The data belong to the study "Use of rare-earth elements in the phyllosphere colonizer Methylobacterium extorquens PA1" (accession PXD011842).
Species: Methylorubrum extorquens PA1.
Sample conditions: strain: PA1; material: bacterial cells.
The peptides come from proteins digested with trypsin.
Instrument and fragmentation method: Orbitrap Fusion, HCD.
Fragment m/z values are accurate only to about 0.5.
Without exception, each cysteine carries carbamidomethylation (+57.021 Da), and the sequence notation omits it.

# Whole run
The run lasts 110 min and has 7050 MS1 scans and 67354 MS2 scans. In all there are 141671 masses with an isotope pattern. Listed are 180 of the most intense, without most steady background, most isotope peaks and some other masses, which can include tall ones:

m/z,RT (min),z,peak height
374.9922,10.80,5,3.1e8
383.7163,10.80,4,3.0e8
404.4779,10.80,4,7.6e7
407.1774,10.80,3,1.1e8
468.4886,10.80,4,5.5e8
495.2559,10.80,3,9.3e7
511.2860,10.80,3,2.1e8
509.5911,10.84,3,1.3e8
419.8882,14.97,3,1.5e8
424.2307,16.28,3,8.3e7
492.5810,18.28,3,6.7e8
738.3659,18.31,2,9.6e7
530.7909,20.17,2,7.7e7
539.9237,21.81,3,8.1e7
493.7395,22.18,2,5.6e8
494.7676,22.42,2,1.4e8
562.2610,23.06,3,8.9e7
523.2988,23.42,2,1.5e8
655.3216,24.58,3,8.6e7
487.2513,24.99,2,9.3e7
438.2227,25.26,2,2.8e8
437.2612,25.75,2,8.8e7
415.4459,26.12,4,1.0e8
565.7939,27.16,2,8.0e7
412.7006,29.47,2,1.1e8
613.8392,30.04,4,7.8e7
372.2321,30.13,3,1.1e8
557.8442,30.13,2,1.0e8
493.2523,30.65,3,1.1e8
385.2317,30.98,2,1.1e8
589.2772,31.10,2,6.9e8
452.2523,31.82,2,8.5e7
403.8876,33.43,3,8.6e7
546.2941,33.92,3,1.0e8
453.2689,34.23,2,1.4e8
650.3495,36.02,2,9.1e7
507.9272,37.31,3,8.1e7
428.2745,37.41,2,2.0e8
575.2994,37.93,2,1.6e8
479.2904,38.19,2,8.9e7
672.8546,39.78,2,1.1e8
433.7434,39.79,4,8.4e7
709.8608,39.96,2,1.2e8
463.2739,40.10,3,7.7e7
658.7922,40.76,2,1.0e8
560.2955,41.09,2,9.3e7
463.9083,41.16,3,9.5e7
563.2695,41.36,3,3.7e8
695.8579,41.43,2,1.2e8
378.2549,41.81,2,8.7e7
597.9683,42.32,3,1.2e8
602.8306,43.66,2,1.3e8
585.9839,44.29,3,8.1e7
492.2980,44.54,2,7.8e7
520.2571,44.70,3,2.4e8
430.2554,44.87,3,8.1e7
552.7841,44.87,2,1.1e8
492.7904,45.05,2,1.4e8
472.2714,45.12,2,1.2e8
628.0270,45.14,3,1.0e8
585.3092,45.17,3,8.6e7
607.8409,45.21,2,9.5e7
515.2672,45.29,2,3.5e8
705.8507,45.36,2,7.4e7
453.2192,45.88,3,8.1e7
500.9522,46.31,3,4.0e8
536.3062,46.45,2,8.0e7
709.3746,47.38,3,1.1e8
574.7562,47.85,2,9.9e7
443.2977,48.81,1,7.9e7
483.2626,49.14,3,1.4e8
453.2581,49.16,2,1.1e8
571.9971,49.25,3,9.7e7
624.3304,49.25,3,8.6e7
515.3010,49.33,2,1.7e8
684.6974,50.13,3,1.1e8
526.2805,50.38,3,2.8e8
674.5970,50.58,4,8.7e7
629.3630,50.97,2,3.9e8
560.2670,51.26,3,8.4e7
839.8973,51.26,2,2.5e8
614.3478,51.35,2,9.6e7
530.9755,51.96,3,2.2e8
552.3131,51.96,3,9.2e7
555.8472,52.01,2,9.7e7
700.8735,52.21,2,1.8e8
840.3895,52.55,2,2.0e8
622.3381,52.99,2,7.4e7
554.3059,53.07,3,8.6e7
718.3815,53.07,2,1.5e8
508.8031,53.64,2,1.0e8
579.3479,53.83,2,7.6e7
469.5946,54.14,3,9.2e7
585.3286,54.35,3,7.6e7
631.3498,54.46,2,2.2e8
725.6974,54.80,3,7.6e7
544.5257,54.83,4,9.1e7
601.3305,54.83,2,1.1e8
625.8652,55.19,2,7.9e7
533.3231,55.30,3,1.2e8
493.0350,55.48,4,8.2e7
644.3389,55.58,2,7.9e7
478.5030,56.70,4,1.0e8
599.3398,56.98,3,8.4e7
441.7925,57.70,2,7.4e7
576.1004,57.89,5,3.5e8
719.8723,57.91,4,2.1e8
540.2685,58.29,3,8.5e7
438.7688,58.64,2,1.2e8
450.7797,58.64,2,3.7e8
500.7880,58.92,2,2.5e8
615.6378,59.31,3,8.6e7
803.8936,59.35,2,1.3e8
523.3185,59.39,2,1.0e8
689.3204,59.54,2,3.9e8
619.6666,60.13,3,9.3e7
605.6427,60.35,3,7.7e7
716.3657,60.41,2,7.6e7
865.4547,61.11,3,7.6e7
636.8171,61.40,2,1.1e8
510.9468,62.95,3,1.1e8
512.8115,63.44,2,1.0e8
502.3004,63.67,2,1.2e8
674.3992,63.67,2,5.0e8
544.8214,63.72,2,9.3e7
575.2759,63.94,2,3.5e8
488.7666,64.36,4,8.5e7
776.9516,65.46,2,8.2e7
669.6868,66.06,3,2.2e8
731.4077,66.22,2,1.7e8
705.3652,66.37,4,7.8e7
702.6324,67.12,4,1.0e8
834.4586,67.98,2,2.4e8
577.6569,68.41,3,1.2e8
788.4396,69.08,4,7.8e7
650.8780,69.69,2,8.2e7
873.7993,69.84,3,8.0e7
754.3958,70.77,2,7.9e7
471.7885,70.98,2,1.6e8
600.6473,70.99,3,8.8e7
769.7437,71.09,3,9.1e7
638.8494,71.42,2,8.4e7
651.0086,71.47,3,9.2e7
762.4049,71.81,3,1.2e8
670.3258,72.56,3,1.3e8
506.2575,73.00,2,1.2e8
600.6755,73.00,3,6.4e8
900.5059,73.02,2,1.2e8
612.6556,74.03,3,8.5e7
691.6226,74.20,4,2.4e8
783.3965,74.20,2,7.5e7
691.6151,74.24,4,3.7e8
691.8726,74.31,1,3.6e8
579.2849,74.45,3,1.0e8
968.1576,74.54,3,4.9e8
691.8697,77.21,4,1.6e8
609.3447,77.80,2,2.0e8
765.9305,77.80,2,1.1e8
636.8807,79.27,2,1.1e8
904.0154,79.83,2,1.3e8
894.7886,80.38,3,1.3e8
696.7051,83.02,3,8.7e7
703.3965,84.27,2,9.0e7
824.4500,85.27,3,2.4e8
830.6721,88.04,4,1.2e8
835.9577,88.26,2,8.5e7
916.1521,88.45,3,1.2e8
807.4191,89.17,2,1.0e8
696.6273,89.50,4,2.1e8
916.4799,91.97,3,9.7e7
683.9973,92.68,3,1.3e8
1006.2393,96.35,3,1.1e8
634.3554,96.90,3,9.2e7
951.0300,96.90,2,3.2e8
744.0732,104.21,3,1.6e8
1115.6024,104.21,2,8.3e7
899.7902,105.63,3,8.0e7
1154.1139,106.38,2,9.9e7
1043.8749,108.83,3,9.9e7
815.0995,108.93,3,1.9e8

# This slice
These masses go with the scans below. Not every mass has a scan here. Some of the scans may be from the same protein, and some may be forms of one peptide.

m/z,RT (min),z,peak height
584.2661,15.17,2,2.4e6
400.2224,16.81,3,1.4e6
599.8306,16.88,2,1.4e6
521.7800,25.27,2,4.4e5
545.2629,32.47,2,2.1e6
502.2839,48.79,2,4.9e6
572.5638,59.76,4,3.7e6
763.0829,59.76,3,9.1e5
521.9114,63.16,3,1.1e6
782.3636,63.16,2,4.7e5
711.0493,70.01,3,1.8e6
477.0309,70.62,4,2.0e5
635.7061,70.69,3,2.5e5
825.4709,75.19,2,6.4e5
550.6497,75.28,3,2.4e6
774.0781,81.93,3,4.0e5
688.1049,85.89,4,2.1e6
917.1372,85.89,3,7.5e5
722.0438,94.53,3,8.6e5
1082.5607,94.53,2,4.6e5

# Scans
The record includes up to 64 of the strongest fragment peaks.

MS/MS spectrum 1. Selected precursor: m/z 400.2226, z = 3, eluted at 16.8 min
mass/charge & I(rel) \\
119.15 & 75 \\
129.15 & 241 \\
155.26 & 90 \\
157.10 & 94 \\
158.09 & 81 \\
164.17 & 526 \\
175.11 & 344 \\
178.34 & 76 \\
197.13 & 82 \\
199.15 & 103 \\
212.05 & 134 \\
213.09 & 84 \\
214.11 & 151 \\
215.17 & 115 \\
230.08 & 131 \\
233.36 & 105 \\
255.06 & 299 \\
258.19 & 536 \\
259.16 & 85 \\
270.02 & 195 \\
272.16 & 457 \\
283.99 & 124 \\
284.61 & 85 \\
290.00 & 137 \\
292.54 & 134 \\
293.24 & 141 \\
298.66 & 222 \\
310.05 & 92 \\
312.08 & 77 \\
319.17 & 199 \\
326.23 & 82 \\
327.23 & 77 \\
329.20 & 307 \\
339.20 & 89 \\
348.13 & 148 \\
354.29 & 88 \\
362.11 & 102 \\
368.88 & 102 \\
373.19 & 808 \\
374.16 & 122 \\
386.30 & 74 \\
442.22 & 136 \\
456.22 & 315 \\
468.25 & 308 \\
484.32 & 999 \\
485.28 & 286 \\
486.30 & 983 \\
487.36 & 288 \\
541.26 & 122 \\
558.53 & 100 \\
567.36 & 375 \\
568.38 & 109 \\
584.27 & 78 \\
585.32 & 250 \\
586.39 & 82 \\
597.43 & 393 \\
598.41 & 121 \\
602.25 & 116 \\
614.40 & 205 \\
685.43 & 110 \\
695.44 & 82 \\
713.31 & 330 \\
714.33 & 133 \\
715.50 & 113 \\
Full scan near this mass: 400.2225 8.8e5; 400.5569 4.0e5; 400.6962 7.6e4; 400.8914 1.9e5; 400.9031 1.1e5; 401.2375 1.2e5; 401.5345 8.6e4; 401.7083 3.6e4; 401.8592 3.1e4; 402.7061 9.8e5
Peak assignments: 484.32: b4, 486.30: y4, 373.19: y3, 258.19: b2, 272.16: y2, 175.11: y1, 713.31: b6, 487.36: y4 13C, 485.28: b4 13C, 585.32: b5, 129.15: a1, 614.40: y5, 293.24: b5++, 714.33: b6 13C, 374.16: y3 13C, 157.10: y1-H2O, 586.39: b5 13C
Rank 1: RTPETQLTPR (prob. 0.99)

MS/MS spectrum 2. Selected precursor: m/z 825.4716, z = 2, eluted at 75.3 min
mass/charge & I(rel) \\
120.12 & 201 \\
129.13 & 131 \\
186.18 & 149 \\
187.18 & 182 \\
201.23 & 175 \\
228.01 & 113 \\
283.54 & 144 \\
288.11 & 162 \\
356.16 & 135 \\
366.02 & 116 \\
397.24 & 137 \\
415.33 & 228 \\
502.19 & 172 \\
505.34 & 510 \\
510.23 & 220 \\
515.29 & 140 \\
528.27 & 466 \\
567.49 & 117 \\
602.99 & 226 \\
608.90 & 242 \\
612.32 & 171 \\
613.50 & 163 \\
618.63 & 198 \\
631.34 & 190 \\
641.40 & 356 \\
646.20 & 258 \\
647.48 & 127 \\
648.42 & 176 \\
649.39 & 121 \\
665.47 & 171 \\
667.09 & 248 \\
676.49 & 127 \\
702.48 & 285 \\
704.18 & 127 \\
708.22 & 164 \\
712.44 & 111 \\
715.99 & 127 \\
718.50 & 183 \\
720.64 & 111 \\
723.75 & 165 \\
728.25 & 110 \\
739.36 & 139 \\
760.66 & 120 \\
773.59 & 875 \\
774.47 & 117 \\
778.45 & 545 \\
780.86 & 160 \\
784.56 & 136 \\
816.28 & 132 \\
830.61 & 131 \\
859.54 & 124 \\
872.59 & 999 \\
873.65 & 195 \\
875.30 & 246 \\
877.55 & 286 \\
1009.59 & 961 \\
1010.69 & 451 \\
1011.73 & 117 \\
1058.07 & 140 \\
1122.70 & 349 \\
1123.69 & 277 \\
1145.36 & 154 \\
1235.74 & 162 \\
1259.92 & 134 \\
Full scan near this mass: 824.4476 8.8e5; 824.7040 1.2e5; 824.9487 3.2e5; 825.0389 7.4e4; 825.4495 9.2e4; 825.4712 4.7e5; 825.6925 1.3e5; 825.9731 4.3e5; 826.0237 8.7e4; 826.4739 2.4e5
Peak assignments: 872.59: y8, 1009.59: y9, 773.59: y7, 778.45: b7, 505.34: y9++, 528.27: b5, 1010.69: y9 13C, 641.40: b6, 1122.70: y10, 877.55: b8, 702.48: y6, 1123.69: y10 13C, 415.33: b4, 510.23: b5-H2O, 618.63: y11++, 873.65: y8 13C, 718.50: y13++, 187.18: a2, 502.19: y4, 1235.74: y11, 397.24: b4-H2O, 356.16: y3-H2O, 859.54: b8-H2O, 774.47: y7 13C
Rank 1: TLAELIHVAVTQAQR (prob. 0.99)

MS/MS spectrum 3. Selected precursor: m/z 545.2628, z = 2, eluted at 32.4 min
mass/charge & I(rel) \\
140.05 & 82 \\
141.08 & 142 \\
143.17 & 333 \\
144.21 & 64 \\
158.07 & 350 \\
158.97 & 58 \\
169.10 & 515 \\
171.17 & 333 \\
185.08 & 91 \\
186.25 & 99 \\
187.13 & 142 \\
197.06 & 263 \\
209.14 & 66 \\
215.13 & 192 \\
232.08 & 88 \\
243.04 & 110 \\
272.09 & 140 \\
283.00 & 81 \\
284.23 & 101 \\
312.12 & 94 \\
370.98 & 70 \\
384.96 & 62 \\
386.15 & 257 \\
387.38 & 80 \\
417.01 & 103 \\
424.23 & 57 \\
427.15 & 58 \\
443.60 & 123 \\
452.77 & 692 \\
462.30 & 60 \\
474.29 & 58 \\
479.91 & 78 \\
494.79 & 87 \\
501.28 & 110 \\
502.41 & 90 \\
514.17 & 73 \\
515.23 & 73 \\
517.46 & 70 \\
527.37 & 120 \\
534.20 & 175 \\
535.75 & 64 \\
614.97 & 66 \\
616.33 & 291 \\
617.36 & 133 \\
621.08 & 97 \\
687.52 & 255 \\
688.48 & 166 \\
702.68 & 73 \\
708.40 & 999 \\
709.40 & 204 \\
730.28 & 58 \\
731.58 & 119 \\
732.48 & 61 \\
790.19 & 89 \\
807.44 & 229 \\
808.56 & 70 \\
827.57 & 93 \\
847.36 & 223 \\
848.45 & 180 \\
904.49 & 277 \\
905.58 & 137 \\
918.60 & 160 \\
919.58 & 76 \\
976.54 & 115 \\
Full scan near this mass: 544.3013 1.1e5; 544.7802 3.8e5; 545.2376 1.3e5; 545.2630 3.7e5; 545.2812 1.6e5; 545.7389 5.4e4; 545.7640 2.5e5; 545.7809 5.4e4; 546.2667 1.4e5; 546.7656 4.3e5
Peak assignments: 708.40: y6, 452.77: y8++, 169.10: b2-NH3, 158.07: a2, 904.49: y8, 807.44: y7, 709.40: y6 13C, 534.20: y4, 905.58: y8 13C, 186.25: b2, 621.08: y5, 283.00: b3, 808.56: y7 13C
Rank 1: NAPVSSPMMR (prob. 0.99)

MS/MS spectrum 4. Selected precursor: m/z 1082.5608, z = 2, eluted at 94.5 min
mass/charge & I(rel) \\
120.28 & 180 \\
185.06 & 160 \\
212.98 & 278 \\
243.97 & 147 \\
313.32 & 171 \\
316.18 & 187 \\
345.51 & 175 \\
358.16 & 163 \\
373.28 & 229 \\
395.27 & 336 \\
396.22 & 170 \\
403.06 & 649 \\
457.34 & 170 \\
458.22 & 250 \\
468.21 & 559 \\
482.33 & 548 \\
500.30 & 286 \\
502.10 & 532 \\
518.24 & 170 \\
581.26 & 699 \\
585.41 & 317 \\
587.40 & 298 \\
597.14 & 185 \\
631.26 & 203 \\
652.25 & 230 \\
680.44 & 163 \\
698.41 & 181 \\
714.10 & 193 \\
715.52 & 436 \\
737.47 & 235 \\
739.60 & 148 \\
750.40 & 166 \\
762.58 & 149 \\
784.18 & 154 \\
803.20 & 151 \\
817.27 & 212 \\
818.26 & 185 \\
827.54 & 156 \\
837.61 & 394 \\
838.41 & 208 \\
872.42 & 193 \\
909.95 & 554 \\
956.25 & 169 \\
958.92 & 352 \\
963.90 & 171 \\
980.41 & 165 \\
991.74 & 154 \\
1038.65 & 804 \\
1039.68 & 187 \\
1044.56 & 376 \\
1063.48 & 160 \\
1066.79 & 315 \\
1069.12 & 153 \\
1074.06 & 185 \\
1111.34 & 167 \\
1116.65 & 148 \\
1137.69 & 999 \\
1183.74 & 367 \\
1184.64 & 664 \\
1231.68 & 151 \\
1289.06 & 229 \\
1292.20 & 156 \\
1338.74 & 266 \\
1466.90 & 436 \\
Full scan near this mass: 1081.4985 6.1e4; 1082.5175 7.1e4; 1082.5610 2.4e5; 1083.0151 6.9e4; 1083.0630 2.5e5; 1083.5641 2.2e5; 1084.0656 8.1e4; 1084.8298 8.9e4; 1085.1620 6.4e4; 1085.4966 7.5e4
Peak assignments: 1137.69: y11, 1038.65: y10, 581.26: y5, 482.33: y4, 1466.90: y14, 395.27: y3, 585.41: b6, 500.30: a5, 737.47: y7, 1039.68: y10 13C, 698.41: b7, 457.34: b4, 680.44: y6 or b7-H2O, 827.54: b8
Rank 1: VLEDAGIETVVEATGVVSGYR (prob. 0.99)

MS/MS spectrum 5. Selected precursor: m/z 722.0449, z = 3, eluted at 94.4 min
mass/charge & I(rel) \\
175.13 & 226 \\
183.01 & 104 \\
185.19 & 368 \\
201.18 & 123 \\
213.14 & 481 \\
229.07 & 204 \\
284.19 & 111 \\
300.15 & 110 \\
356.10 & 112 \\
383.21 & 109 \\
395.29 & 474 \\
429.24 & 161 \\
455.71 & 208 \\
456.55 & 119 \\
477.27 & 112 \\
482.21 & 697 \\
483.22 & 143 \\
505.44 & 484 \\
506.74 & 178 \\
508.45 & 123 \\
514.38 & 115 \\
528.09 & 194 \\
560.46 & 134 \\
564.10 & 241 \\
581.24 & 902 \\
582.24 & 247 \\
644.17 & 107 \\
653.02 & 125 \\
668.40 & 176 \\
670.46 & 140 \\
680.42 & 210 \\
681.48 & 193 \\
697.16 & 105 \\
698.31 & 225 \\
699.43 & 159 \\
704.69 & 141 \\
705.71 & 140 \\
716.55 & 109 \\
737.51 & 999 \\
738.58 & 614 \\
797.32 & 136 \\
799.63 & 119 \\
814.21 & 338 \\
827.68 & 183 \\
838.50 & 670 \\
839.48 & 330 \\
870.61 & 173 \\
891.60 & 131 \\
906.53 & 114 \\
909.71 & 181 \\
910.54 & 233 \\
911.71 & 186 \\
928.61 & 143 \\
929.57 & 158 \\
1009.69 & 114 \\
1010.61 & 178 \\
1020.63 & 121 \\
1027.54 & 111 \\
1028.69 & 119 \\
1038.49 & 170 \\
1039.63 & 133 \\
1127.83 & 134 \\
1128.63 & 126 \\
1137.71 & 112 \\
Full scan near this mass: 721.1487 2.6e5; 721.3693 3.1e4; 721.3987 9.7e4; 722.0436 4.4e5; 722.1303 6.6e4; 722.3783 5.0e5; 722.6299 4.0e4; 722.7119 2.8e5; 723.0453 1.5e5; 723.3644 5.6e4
Same neutral mass as scan 4, in a different charge state and at about the same time. The peaks in common include scan 4's b7, y3, y4, y5, y7, y10 and y11.
Peak assignments: 737.51: y7, 581.24: y5, 482.21: y4, 838.50: y8, 738.58: y7 13C, 505.44: b10-H2O++, 213.14: b2, 395.29: y3, 185.19: a2, 839.48: y8 13C, 582.24: y5 13C, 564.10: b11++, 910.54: b9-H2O, 175.13: y1, 698.31: b7, 680.42: y6, 1038.49: y10, 483.22: y4 13C, 928.61: b9, 1039.63: y10 13C, 514.38: b10++, 1137.71: y11, 1027.54: b10
Rank 1: VLEDAGIETVVEATGVVSGYR (prob. 0.99)

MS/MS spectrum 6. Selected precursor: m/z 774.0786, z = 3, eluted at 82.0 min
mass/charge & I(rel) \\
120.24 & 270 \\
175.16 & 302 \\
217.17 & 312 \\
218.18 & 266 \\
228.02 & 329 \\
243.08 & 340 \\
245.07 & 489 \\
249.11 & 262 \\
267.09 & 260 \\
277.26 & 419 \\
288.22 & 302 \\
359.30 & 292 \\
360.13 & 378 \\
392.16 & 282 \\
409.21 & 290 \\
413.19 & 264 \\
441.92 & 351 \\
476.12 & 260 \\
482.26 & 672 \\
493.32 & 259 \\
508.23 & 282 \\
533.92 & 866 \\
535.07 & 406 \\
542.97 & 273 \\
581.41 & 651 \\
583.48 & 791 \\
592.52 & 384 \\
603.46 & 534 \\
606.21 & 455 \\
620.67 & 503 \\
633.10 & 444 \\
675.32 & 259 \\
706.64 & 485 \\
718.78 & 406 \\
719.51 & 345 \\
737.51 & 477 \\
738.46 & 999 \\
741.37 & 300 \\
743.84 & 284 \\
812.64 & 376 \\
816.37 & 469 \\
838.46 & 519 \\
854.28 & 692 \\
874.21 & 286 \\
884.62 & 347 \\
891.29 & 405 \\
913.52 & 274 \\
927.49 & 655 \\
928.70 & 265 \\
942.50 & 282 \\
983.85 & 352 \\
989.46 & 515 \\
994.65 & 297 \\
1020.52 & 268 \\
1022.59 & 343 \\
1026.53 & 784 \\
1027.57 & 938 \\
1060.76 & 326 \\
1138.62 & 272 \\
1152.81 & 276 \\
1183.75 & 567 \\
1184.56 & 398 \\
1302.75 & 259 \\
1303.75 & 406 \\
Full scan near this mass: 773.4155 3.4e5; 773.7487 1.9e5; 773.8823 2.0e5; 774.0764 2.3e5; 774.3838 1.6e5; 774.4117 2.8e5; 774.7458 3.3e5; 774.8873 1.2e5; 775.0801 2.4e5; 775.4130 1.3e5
Relative to scan 5, this peptide measures about 156.10 Da heavier. Shared peaks include scan 5's y1, y4, y5, y7 and y8. Moved by the same mass, divided by the ion's charge: scan 5's b10 to 1183.75 (b11 here), b10++ to 592.52 (b11++ here).
Peak assignments: 482.26: y4, 581.41: y5, 1183.75: b11, 838.46: y8, 706.64: b13++, 737.51: y7, 1184.56: b11 13C, 592.52: b11++, 175.16: y1, 741.37: b7, 542.97: b10++, 1020.52: y10-H2O
Rank 1: RVLEDAGIETVVEATGVVSGYR (prob. 0.98)

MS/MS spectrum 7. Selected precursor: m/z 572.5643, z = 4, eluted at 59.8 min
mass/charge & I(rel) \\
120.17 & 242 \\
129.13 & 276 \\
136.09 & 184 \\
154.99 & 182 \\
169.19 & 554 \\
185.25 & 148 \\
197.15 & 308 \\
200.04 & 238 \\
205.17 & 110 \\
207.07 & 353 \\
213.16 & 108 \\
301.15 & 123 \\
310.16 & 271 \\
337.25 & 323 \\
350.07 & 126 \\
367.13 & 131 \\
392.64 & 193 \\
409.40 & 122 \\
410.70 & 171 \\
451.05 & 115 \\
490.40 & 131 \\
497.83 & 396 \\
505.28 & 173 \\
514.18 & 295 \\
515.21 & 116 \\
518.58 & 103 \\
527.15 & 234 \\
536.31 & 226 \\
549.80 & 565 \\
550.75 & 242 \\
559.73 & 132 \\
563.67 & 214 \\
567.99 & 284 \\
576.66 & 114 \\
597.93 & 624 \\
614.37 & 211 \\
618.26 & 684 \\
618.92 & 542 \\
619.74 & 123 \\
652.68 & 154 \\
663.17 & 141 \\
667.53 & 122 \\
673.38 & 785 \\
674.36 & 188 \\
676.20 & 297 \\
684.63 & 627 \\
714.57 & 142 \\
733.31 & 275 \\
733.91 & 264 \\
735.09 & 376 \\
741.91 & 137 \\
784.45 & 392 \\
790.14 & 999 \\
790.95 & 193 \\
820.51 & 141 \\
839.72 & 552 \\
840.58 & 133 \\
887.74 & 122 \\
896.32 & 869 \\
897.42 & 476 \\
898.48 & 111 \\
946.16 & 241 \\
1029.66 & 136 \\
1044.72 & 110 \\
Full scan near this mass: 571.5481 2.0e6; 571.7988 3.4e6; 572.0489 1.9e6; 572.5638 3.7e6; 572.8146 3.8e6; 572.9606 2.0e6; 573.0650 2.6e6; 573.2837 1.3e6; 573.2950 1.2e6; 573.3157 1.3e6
Peak assignments: 790.14: y13++, 896.32: y15++, 618.26: y10++, 597.93: y15+++, 549.80: y9++, 839.72: y14++, 676.20: y5 or y11++, 129.13: b2, 733.31: y12++, 200.04: b3, 527.15: y13+++ or b11++, 663.17: y17+++, 301.15: b4, 451.05: y11+++, 1044.72: y18++
Rank 1: GAATPVLVIDDHPIVLQGCRR (prob. 0.99)

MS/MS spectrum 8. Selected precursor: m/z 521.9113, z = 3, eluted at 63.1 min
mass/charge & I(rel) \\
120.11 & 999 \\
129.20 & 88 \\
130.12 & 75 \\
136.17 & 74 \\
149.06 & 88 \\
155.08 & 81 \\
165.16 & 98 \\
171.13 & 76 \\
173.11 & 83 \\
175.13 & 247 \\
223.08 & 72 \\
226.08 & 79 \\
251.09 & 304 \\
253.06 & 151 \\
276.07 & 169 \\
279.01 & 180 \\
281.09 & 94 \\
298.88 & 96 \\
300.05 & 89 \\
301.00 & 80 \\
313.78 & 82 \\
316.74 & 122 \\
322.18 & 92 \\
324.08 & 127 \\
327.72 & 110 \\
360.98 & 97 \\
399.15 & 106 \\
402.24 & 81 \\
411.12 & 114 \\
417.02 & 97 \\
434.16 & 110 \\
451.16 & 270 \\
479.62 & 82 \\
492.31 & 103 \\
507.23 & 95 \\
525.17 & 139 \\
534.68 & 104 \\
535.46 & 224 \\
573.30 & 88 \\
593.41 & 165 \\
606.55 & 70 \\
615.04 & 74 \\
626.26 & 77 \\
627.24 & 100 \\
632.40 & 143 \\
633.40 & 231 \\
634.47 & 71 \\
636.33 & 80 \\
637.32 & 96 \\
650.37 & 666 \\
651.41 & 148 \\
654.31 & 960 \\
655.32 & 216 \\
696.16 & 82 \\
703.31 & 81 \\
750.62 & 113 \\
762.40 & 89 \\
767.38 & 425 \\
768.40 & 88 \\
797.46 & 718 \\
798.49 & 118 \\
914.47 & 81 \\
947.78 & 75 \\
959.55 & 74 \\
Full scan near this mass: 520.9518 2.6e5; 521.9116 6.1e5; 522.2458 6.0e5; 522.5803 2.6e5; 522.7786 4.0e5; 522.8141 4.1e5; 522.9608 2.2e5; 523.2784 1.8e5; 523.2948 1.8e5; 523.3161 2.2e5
Peak assignments: 120.11: imm F, 654.31: b6, 797.46: y6, 650.37: y5, 767.38: b7, 451.16: y3, 175.13: y1, 655.32: b6 13C, 253.06: b2, 651.41: y5 13C, 525.17: b5, 324.08: b3, 798.49: y6 13C, 411.12: b4, 434.16: y3-NH3, 327.72: b6++, 399.15: y6++, 507.23: b5-H2O, 768.40: b7 13C, 914.47: b8, 226.08: y3++, 626.26: a6
Rank 1: DHASNELFQAFER (prob. 0.99)

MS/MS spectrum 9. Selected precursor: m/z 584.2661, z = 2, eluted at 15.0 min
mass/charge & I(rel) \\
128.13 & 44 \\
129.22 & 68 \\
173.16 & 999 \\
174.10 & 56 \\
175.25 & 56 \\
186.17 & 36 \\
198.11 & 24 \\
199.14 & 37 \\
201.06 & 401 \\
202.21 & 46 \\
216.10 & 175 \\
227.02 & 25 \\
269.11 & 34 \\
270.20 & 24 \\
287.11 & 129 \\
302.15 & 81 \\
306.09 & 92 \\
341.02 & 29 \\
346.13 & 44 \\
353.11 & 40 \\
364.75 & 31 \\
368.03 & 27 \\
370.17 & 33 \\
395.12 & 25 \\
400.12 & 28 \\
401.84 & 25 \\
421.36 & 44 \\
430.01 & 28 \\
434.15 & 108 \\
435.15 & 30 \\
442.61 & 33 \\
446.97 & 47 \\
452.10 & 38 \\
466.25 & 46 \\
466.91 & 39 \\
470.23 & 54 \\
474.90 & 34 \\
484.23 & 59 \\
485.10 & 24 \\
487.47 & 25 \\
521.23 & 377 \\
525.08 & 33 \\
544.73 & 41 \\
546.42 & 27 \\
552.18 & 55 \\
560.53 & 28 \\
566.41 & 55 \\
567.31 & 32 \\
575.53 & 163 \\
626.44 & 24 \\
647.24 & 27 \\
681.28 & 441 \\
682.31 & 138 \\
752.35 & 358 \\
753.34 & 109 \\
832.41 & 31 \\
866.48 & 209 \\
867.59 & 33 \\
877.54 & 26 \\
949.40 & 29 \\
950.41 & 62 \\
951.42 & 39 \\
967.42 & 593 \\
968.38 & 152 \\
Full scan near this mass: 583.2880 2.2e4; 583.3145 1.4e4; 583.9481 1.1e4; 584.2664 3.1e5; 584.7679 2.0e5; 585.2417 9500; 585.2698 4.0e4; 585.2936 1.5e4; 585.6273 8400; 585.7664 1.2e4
Peak assignments: 173.16: a2, 967.42: y8, 681.28: y5, 201.06: b2, 521.23: y4, 752.35: y6, 866.48: y7, 575.53: p-H2O++, 968.38: y8 13C, 682.31: y5 13C, 753.34: y6 13C, 434.15: y3, 306.09: y2, 302.15: b3, 950.41: y8-NH3, 484.23: y8++, 175.25: y1, 470.23: b5-NH3, 951.42: y8-NH3 13C, 867.59: y7 13C, 435.15: y3 13C, 949.40: y8-H2O, 647.24: b6
Rank 1: TVTNACSQMR (prob. 0.99)

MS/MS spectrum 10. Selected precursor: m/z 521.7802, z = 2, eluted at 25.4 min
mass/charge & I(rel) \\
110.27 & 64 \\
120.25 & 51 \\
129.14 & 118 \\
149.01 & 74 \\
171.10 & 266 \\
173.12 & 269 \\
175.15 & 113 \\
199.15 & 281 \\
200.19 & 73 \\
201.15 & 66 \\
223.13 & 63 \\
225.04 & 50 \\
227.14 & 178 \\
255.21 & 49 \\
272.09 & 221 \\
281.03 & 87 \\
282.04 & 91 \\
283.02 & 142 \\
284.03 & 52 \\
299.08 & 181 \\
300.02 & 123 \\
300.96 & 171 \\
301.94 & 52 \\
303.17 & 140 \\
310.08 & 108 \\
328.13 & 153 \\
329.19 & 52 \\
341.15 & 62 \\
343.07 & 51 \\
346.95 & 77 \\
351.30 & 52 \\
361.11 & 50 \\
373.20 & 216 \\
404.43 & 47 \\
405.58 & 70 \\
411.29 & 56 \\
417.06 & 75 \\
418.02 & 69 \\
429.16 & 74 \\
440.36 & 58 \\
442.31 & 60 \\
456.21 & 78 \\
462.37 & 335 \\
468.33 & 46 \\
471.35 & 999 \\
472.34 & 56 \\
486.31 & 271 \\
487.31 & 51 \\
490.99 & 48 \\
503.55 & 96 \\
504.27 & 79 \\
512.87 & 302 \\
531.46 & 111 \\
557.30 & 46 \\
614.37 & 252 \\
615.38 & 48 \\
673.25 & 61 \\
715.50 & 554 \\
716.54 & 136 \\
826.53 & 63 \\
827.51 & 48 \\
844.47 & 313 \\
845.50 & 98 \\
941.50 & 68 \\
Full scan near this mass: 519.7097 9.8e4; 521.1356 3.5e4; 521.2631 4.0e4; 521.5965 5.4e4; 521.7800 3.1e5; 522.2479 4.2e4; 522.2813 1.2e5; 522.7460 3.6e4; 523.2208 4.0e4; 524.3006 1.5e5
Against scan 1, the neutral mass is about 156.10 Da lighter. Shared peaks include scan 1's y1, y2, y3, y4 and y5. Shifted by that mass: that scan's b4 to 328.13 (b3 here), b5 to 429.16 (b4 here), b6 to 557.30 (b5 here).
Peak assignments: 471.35: y8++, 715.50: y6, 462.37: y8-H2O++, 844.47: y7, 512.87: p-H2O++, 199.15: b2, 486.31: y4, 171.10: a2, 614.37: y5, 272.09: y2, 373.20: y3, 328.13: b3, 716.54: y6 13C, 175.15: y1, 310.08: b3-H2O, 845.50: y7 13C, 429.16: b4, 941.50: y8, 826.53: y7-H2O, 411.29: b4-H2O, 487.31: y4 13C, 255.21: y2-NH3, 615.38: y5 13C, 468.33: y4-H2O, 557.30: b5
Rank 1: TPETQLTPR (prob. 0.99)

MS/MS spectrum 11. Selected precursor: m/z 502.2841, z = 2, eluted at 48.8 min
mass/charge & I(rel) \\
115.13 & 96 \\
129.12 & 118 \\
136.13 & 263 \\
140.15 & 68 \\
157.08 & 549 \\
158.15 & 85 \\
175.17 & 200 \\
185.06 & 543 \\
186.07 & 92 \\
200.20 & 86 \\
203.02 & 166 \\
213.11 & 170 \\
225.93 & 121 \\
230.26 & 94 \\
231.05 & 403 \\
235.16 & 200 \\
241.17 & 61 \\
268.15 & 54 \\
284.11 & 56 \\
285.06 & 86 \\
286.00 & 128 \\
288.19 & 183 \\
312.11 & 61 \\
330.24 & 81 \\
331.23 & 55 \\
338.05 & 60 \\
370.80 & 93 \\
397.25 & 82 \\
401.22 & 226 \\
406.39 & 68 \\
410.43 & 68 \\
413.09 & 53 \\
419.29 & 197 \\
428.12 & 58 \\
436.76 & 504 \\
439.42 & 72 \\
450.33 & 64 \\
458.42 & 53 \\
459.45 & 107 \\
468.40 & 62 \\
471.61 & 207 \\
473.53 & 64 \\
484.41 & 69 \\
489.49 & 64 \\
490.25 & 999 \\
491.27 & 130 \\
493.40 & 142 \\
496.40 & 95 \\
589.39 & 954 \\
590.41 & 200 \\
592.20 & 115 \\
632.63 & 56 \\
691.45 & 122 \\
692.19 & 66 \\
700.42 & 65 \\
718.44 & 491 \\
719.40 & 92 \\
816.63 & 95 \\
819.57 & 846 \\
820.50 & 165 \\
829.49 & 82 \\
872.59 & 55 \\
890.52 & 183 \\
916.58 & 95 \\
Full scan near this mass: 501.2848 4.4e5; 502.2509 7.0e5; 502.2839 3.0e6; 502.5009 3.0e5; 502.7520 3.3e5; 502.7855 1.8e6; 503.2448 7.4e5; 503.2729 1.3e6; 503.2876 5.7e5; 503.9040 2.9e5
Peak assignments: 490.25: y4, 589.39: y5, 819.57: y7, 157.08: a2, 185.06: b2, 436.76: y8-H2O++, 718.44: y6, 401.22: y3-H2O or y7-H2O++, 590.41: y5 13C, 175.17: y1, 419.29: y3, 288.19: y2, 890.52: y8, 820.50: y7 13C, 493.40: p-H2O++, 491.27: y4 13C, 496.40: b5-H2O, 719.40: y6 13C, 829.49: b8, 397.25: b4-H2O, 410.43: y7++, 700.42: y6-H2O, 872.59: y8-H2O, 268.15: b3-H2O
Rank 1: LATEVAMLR (prob. 0.99)

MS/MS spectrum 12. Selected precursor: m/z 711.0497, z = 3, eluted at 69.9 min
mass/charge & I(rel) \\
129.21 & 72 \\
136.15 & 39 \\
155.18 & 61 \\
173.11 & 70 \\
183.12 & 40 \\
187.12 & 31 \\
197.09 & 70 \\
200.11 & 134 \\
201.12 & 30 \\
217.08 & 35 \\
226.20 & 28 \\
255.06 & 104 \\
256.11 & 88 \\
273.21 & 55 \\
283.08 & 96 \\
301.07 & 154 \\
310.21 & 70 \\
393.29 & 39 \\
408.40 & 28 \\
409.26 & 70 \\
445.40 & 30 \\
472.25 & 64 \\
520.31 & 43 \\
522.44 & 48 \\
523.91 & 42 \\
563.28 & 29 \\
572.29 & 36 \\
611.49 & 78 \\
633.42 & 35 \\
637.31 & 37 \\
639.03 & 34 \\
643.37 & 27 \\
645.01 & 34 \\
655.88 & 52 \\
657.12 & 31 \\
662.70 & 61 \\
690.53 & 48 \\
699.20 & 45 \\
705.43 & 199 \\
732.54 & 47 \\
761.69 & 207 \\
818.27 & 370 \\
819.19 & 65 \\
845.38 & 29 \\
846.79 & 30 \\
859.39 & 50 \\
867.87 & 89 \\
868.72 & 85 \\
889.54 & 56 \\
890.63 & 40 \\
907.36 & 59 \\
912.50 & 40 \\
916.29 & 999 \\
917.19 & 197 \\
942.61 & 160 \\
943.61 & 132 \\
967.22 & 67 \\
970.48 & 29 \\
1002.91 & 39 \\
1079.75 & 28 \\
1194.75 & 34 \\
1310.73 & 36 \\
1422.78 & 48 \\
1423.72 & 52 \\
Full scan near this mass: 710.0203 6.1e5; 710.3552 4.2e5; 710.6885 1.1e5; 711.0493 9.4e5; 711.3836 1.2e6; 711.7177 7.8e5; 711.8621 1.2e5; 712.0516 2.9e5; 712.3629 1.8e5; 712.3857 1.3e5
Relative to scan 7, this peptide measures about 156.10 Da lighter. The peaks in common include scan 7's b2, b3 and b4. Moved by the same mass, divided by the ion's charge: scan 7's y14++ to 761.69 (y13++ here), y15++ to 818.27 (y14++ here).
Peak assignments: 916.29: y16++, 818.27: y14++, 761.69: y13++, 705.43: p-H2O+++, 942.61: y8, 301.07: b4, 200.11: b3, 283.08: b4-H2O, 867.87: y15++, 129.21: b2, 1423.72: y12 13C, 1422.78: y12, 732.54: y6, 520.31: y4, 633.42: y5, 1194.75: y10, 845.38: y7, 1079.75: y9
Rank 1: GAATPVLVIDDHPIVLQGCR (prob. 0.99)

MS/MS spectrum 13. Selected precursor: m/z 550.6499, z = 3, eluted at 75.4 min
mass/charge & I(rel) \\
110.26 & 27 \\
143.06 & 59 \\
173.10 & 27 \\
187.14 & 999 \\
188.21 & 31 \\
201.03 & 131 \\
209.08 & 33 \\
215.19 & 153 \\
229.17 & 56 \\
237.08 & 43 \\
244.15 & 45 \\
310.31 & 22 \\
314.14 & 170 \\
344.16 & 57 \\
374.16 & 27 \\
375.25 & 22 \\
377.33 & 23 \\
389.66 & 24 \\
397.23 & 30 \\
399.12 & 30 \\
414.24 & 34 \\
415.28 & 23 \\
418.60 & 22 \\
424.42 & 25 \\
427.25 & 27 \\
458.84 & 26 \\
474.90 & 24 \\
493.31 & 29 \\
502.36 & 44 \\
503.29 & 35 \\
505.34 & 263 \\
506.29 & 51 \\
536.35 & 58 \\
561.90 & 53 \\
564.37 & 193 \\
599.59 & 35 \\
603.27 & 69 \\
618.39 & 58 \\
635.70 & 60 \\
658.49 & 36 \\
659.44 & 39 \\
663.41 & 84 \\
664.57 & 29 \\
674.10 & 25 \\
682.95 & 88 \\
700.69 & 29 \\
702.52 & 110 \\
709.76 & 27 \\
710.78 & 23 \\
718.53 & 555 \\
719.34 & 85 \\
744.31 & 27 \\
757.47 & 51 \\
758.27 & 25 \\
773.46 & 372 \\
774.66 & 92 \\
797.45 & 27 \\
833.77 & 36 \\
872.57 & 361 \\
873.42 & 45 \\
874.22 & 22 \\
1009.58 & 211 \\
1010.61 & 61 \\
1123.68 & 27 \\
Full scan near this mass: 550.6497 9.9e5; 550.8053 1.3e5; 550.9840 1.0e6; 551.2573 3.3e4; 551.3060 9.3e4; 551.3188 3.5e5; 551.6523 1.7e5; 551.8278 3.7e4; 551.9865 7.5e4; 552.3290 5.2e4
The same neutral mass as scan 2, in a different charge state and at about the same time. The peaks in common include scan 2's y4, y6, y7, y8, y9, y9++, y11++ and y13++.
Peak assignments: 187.14: a2, 718.53: y13++, 773.46: y7, 872.57: y8, 505.34: y9++, 1009.58: y9, 215.19: b2, 702.52: y6, 682.95: y12++, 603.27: y5, 1010.61: y9 13C, 618.39: y11++, 561.90: y10++, 873.42: y8 13C, 502.36: y4, 397.23: b4-H2O, 374.16: y3, 474.90: b9++
Rank 1: TLAELIHVAVTQAQR (prob. 0.99)

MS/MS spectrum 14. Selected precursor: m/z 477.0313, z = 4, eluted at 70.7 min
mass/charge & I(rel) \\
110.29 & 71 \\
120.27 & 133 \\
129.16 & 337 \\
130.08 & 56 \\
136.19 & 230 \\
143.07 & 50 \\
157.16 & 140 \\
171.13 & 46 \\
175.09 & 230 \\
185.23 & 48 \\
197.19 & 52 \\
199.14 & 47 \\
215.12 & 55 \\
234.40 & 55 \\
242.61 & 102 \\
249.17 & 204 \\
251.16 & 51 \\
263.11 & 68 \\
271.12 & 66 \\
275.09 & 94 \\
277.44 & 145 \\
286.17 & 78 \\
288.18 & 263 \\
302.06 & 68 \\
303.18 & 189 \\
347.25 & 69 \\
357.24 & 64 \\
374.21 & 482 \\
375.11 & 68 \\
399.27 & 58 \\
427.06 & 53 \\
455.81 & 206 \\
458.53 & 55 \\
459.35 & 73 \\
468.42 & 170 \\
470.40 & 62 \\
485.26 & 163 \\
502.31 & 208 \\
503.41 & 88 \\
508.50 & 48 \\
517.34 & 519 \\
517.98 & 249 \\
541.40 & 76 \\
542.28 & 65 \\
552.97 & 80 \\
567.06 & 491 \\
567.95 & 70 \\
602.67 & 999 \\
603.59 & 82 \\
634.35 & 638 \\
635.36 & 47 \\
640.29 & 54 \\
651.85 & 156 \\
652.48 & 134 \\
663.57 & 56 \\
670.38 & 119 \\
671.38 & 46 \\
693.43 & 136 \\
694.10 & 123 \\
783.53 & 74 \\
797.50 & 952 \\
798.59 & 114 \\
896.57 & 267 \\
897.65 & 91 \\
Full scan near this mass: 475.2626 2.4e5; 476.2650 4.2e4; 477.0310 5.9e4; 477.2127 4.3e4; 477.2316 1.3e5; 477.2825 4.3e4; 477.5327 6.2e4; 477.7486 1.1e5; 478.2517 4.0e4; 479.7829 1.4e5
Relative to scan 2, the neutral mass is about 255.17 Da heavier. The peaks in common include that scan's y4. Shifted by that mass: that scan's b4 to 670.38 (b6 here), b5 to 783.53 (b7 here), b6 to 896.57 (b8 here).
Peak assignments: 602.67: b11++ or y16+++, 517.34: b9++, 567.06: b10++, 374.21: y3, 896.57: b8, 175.09: y1, 502.31: y4, 455.81: y12+++, 303.18: y2, 485.26: y4-NH3, 651.85: b12++, 157.16: y1-H2O, 693.43: b13-H2O++, 670.38: b6, 897.65: b8 13C, 503.41: y4 13C, 286.17: y2-NH3, 541.40: b5, 783.53: b7, 375.11: y3 13C, 357.24: b3, 470.40: b4, 671.38: b6 13C
Rank 1: VRTLAELIHVAVTQAQR (prob. 0.99)

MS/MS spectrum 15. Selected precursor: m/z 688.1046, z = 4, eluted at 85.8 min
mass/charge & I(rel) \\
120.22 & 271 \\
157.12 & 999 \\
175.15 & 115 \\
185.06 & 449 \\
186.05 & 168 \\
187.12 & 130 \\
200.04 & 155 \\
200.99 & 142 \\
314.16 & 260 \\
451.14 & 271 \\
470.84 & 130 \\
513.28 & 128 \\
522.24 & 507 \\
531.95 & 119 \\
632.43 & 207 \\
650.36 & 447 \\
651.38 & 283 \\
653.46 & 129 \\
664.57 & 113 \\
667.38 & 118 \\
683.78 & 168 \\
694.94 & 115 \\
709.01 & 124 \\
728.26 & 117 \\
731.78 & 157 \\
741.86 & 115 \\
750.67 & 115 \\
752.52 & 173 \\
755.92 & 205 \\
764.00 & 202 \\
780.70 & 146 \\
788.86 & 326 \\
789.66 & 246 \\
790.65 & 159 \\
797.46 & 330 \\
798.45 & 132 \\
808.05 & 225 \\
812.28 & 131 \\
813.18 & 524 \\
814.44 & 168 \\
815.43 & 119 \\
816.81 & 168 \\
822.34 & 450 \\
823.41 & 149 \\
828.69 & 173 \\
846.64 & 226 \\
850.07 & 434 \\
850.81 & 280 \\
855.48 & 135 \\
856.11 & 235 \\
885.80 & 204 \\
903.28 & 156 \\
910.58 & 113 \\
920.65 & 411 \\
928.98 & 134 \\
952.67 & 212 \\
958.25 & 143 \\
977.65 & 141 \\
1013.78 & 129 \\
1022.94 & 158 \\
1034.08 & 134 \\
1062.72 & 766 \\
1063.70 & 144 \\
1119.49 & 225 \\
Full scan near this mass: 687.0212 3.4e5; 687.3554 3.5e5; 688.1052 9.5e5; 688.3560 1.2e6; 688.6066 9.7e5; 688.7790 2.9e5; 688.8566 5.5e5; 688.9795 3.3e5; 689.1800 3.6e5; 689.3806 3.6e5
Against scan 8, the neutral mass is about 1185.68 Da heavier. Recurring here: that scan's y1, y3, y5 and y6. Shifted by that mass, divided by the ion's charge: scan 8's b6++ to 920.65 (b18++ here).
Peak assignments: 157.12: a2 or y1-H2O, 1062.72: y18++, 813.18: y22+++, 522.24: y4, 185.06: b2, 650.36: y5, 920.65: b18++, 797.46: y6, 451.14: y3, 120.22: imm F, 314.16: b3, 856.11: b17++ or y23+++, 1119.49: y19++, 952.67: y16++, 903.28: y15++, 1034.08: y17++, 798.45: y6 13C, 513.28: b6, 709.01: y18+++, 175.15: y1, 910.58: y7
Rank 1: ALEAGALGYVLKDHASNELFQAFER (prob. 0.99)

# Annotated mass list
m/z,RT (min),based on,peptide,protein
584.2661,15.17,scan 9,TVTNACSQMR,mxcE
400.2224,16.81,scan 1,RTPETQLTPR,mxcE
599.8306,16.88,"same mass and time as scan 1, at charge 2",RTPETQLTPR,mxcE
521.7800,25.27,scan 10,TPETQLTPR,mxcE
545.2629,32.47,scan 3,NAPVSSPMMR,mxcE
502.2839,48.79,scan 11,LATEVAMLR,mxcE
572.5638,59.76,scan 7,GAATPVLVIDDHPIVLQGCRR,mxcE
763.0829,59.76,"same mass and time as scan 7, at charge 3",GAATPVLVIDDHPIVLQGCRR,mxcE
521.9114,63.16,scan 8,DHASNELFQAFER,mxcE
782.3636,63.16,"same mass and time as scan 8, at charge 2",DHASNELFQAFER,mxcE
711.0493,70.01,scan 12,GAATPVLVIDDHPIVLQGCR,mxcE
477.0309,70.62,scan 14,VRTLAELIHVAVTQAQR,mxcE
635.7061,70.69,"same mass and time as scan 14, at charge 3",VRTLAELIHVAVTQAQR,mxcE
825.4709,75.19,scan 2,TLAELIHVAVTQAQR,mxcE
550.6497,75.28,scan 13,TLAELIHVAVTQAQR,mxcE
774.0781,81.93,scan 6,RVLEDAGIETVVEATGVVSGYR,mxcE
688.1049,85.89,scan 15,ALEAGALGYVLKDHASNELFQAFER,mxcE
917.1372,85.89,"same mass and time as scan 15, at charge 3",ALEAGALGYVLKDHASNELFQAFER,mxcE
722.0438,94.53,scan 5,VLEDAGIETVVEATGVVSGYR,mxcE
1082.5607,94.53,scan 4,VLEDAGIETVVEATGVVSGYR,mxcE

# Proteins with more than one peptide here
- Scans 1, 2, 3, 4, 5, 6, 7, 8, 9, 10, 11, 12, 13, 14 and 15: 13 peptides of Two component transcriptional regulator (mxcE, A0A2N9AJF2, Methylorubrum extorquens). These scans cover residues 2-11, 17-58, 112-136, 148-156, 161-170, 197-206 and 211-227 of its 229 residues.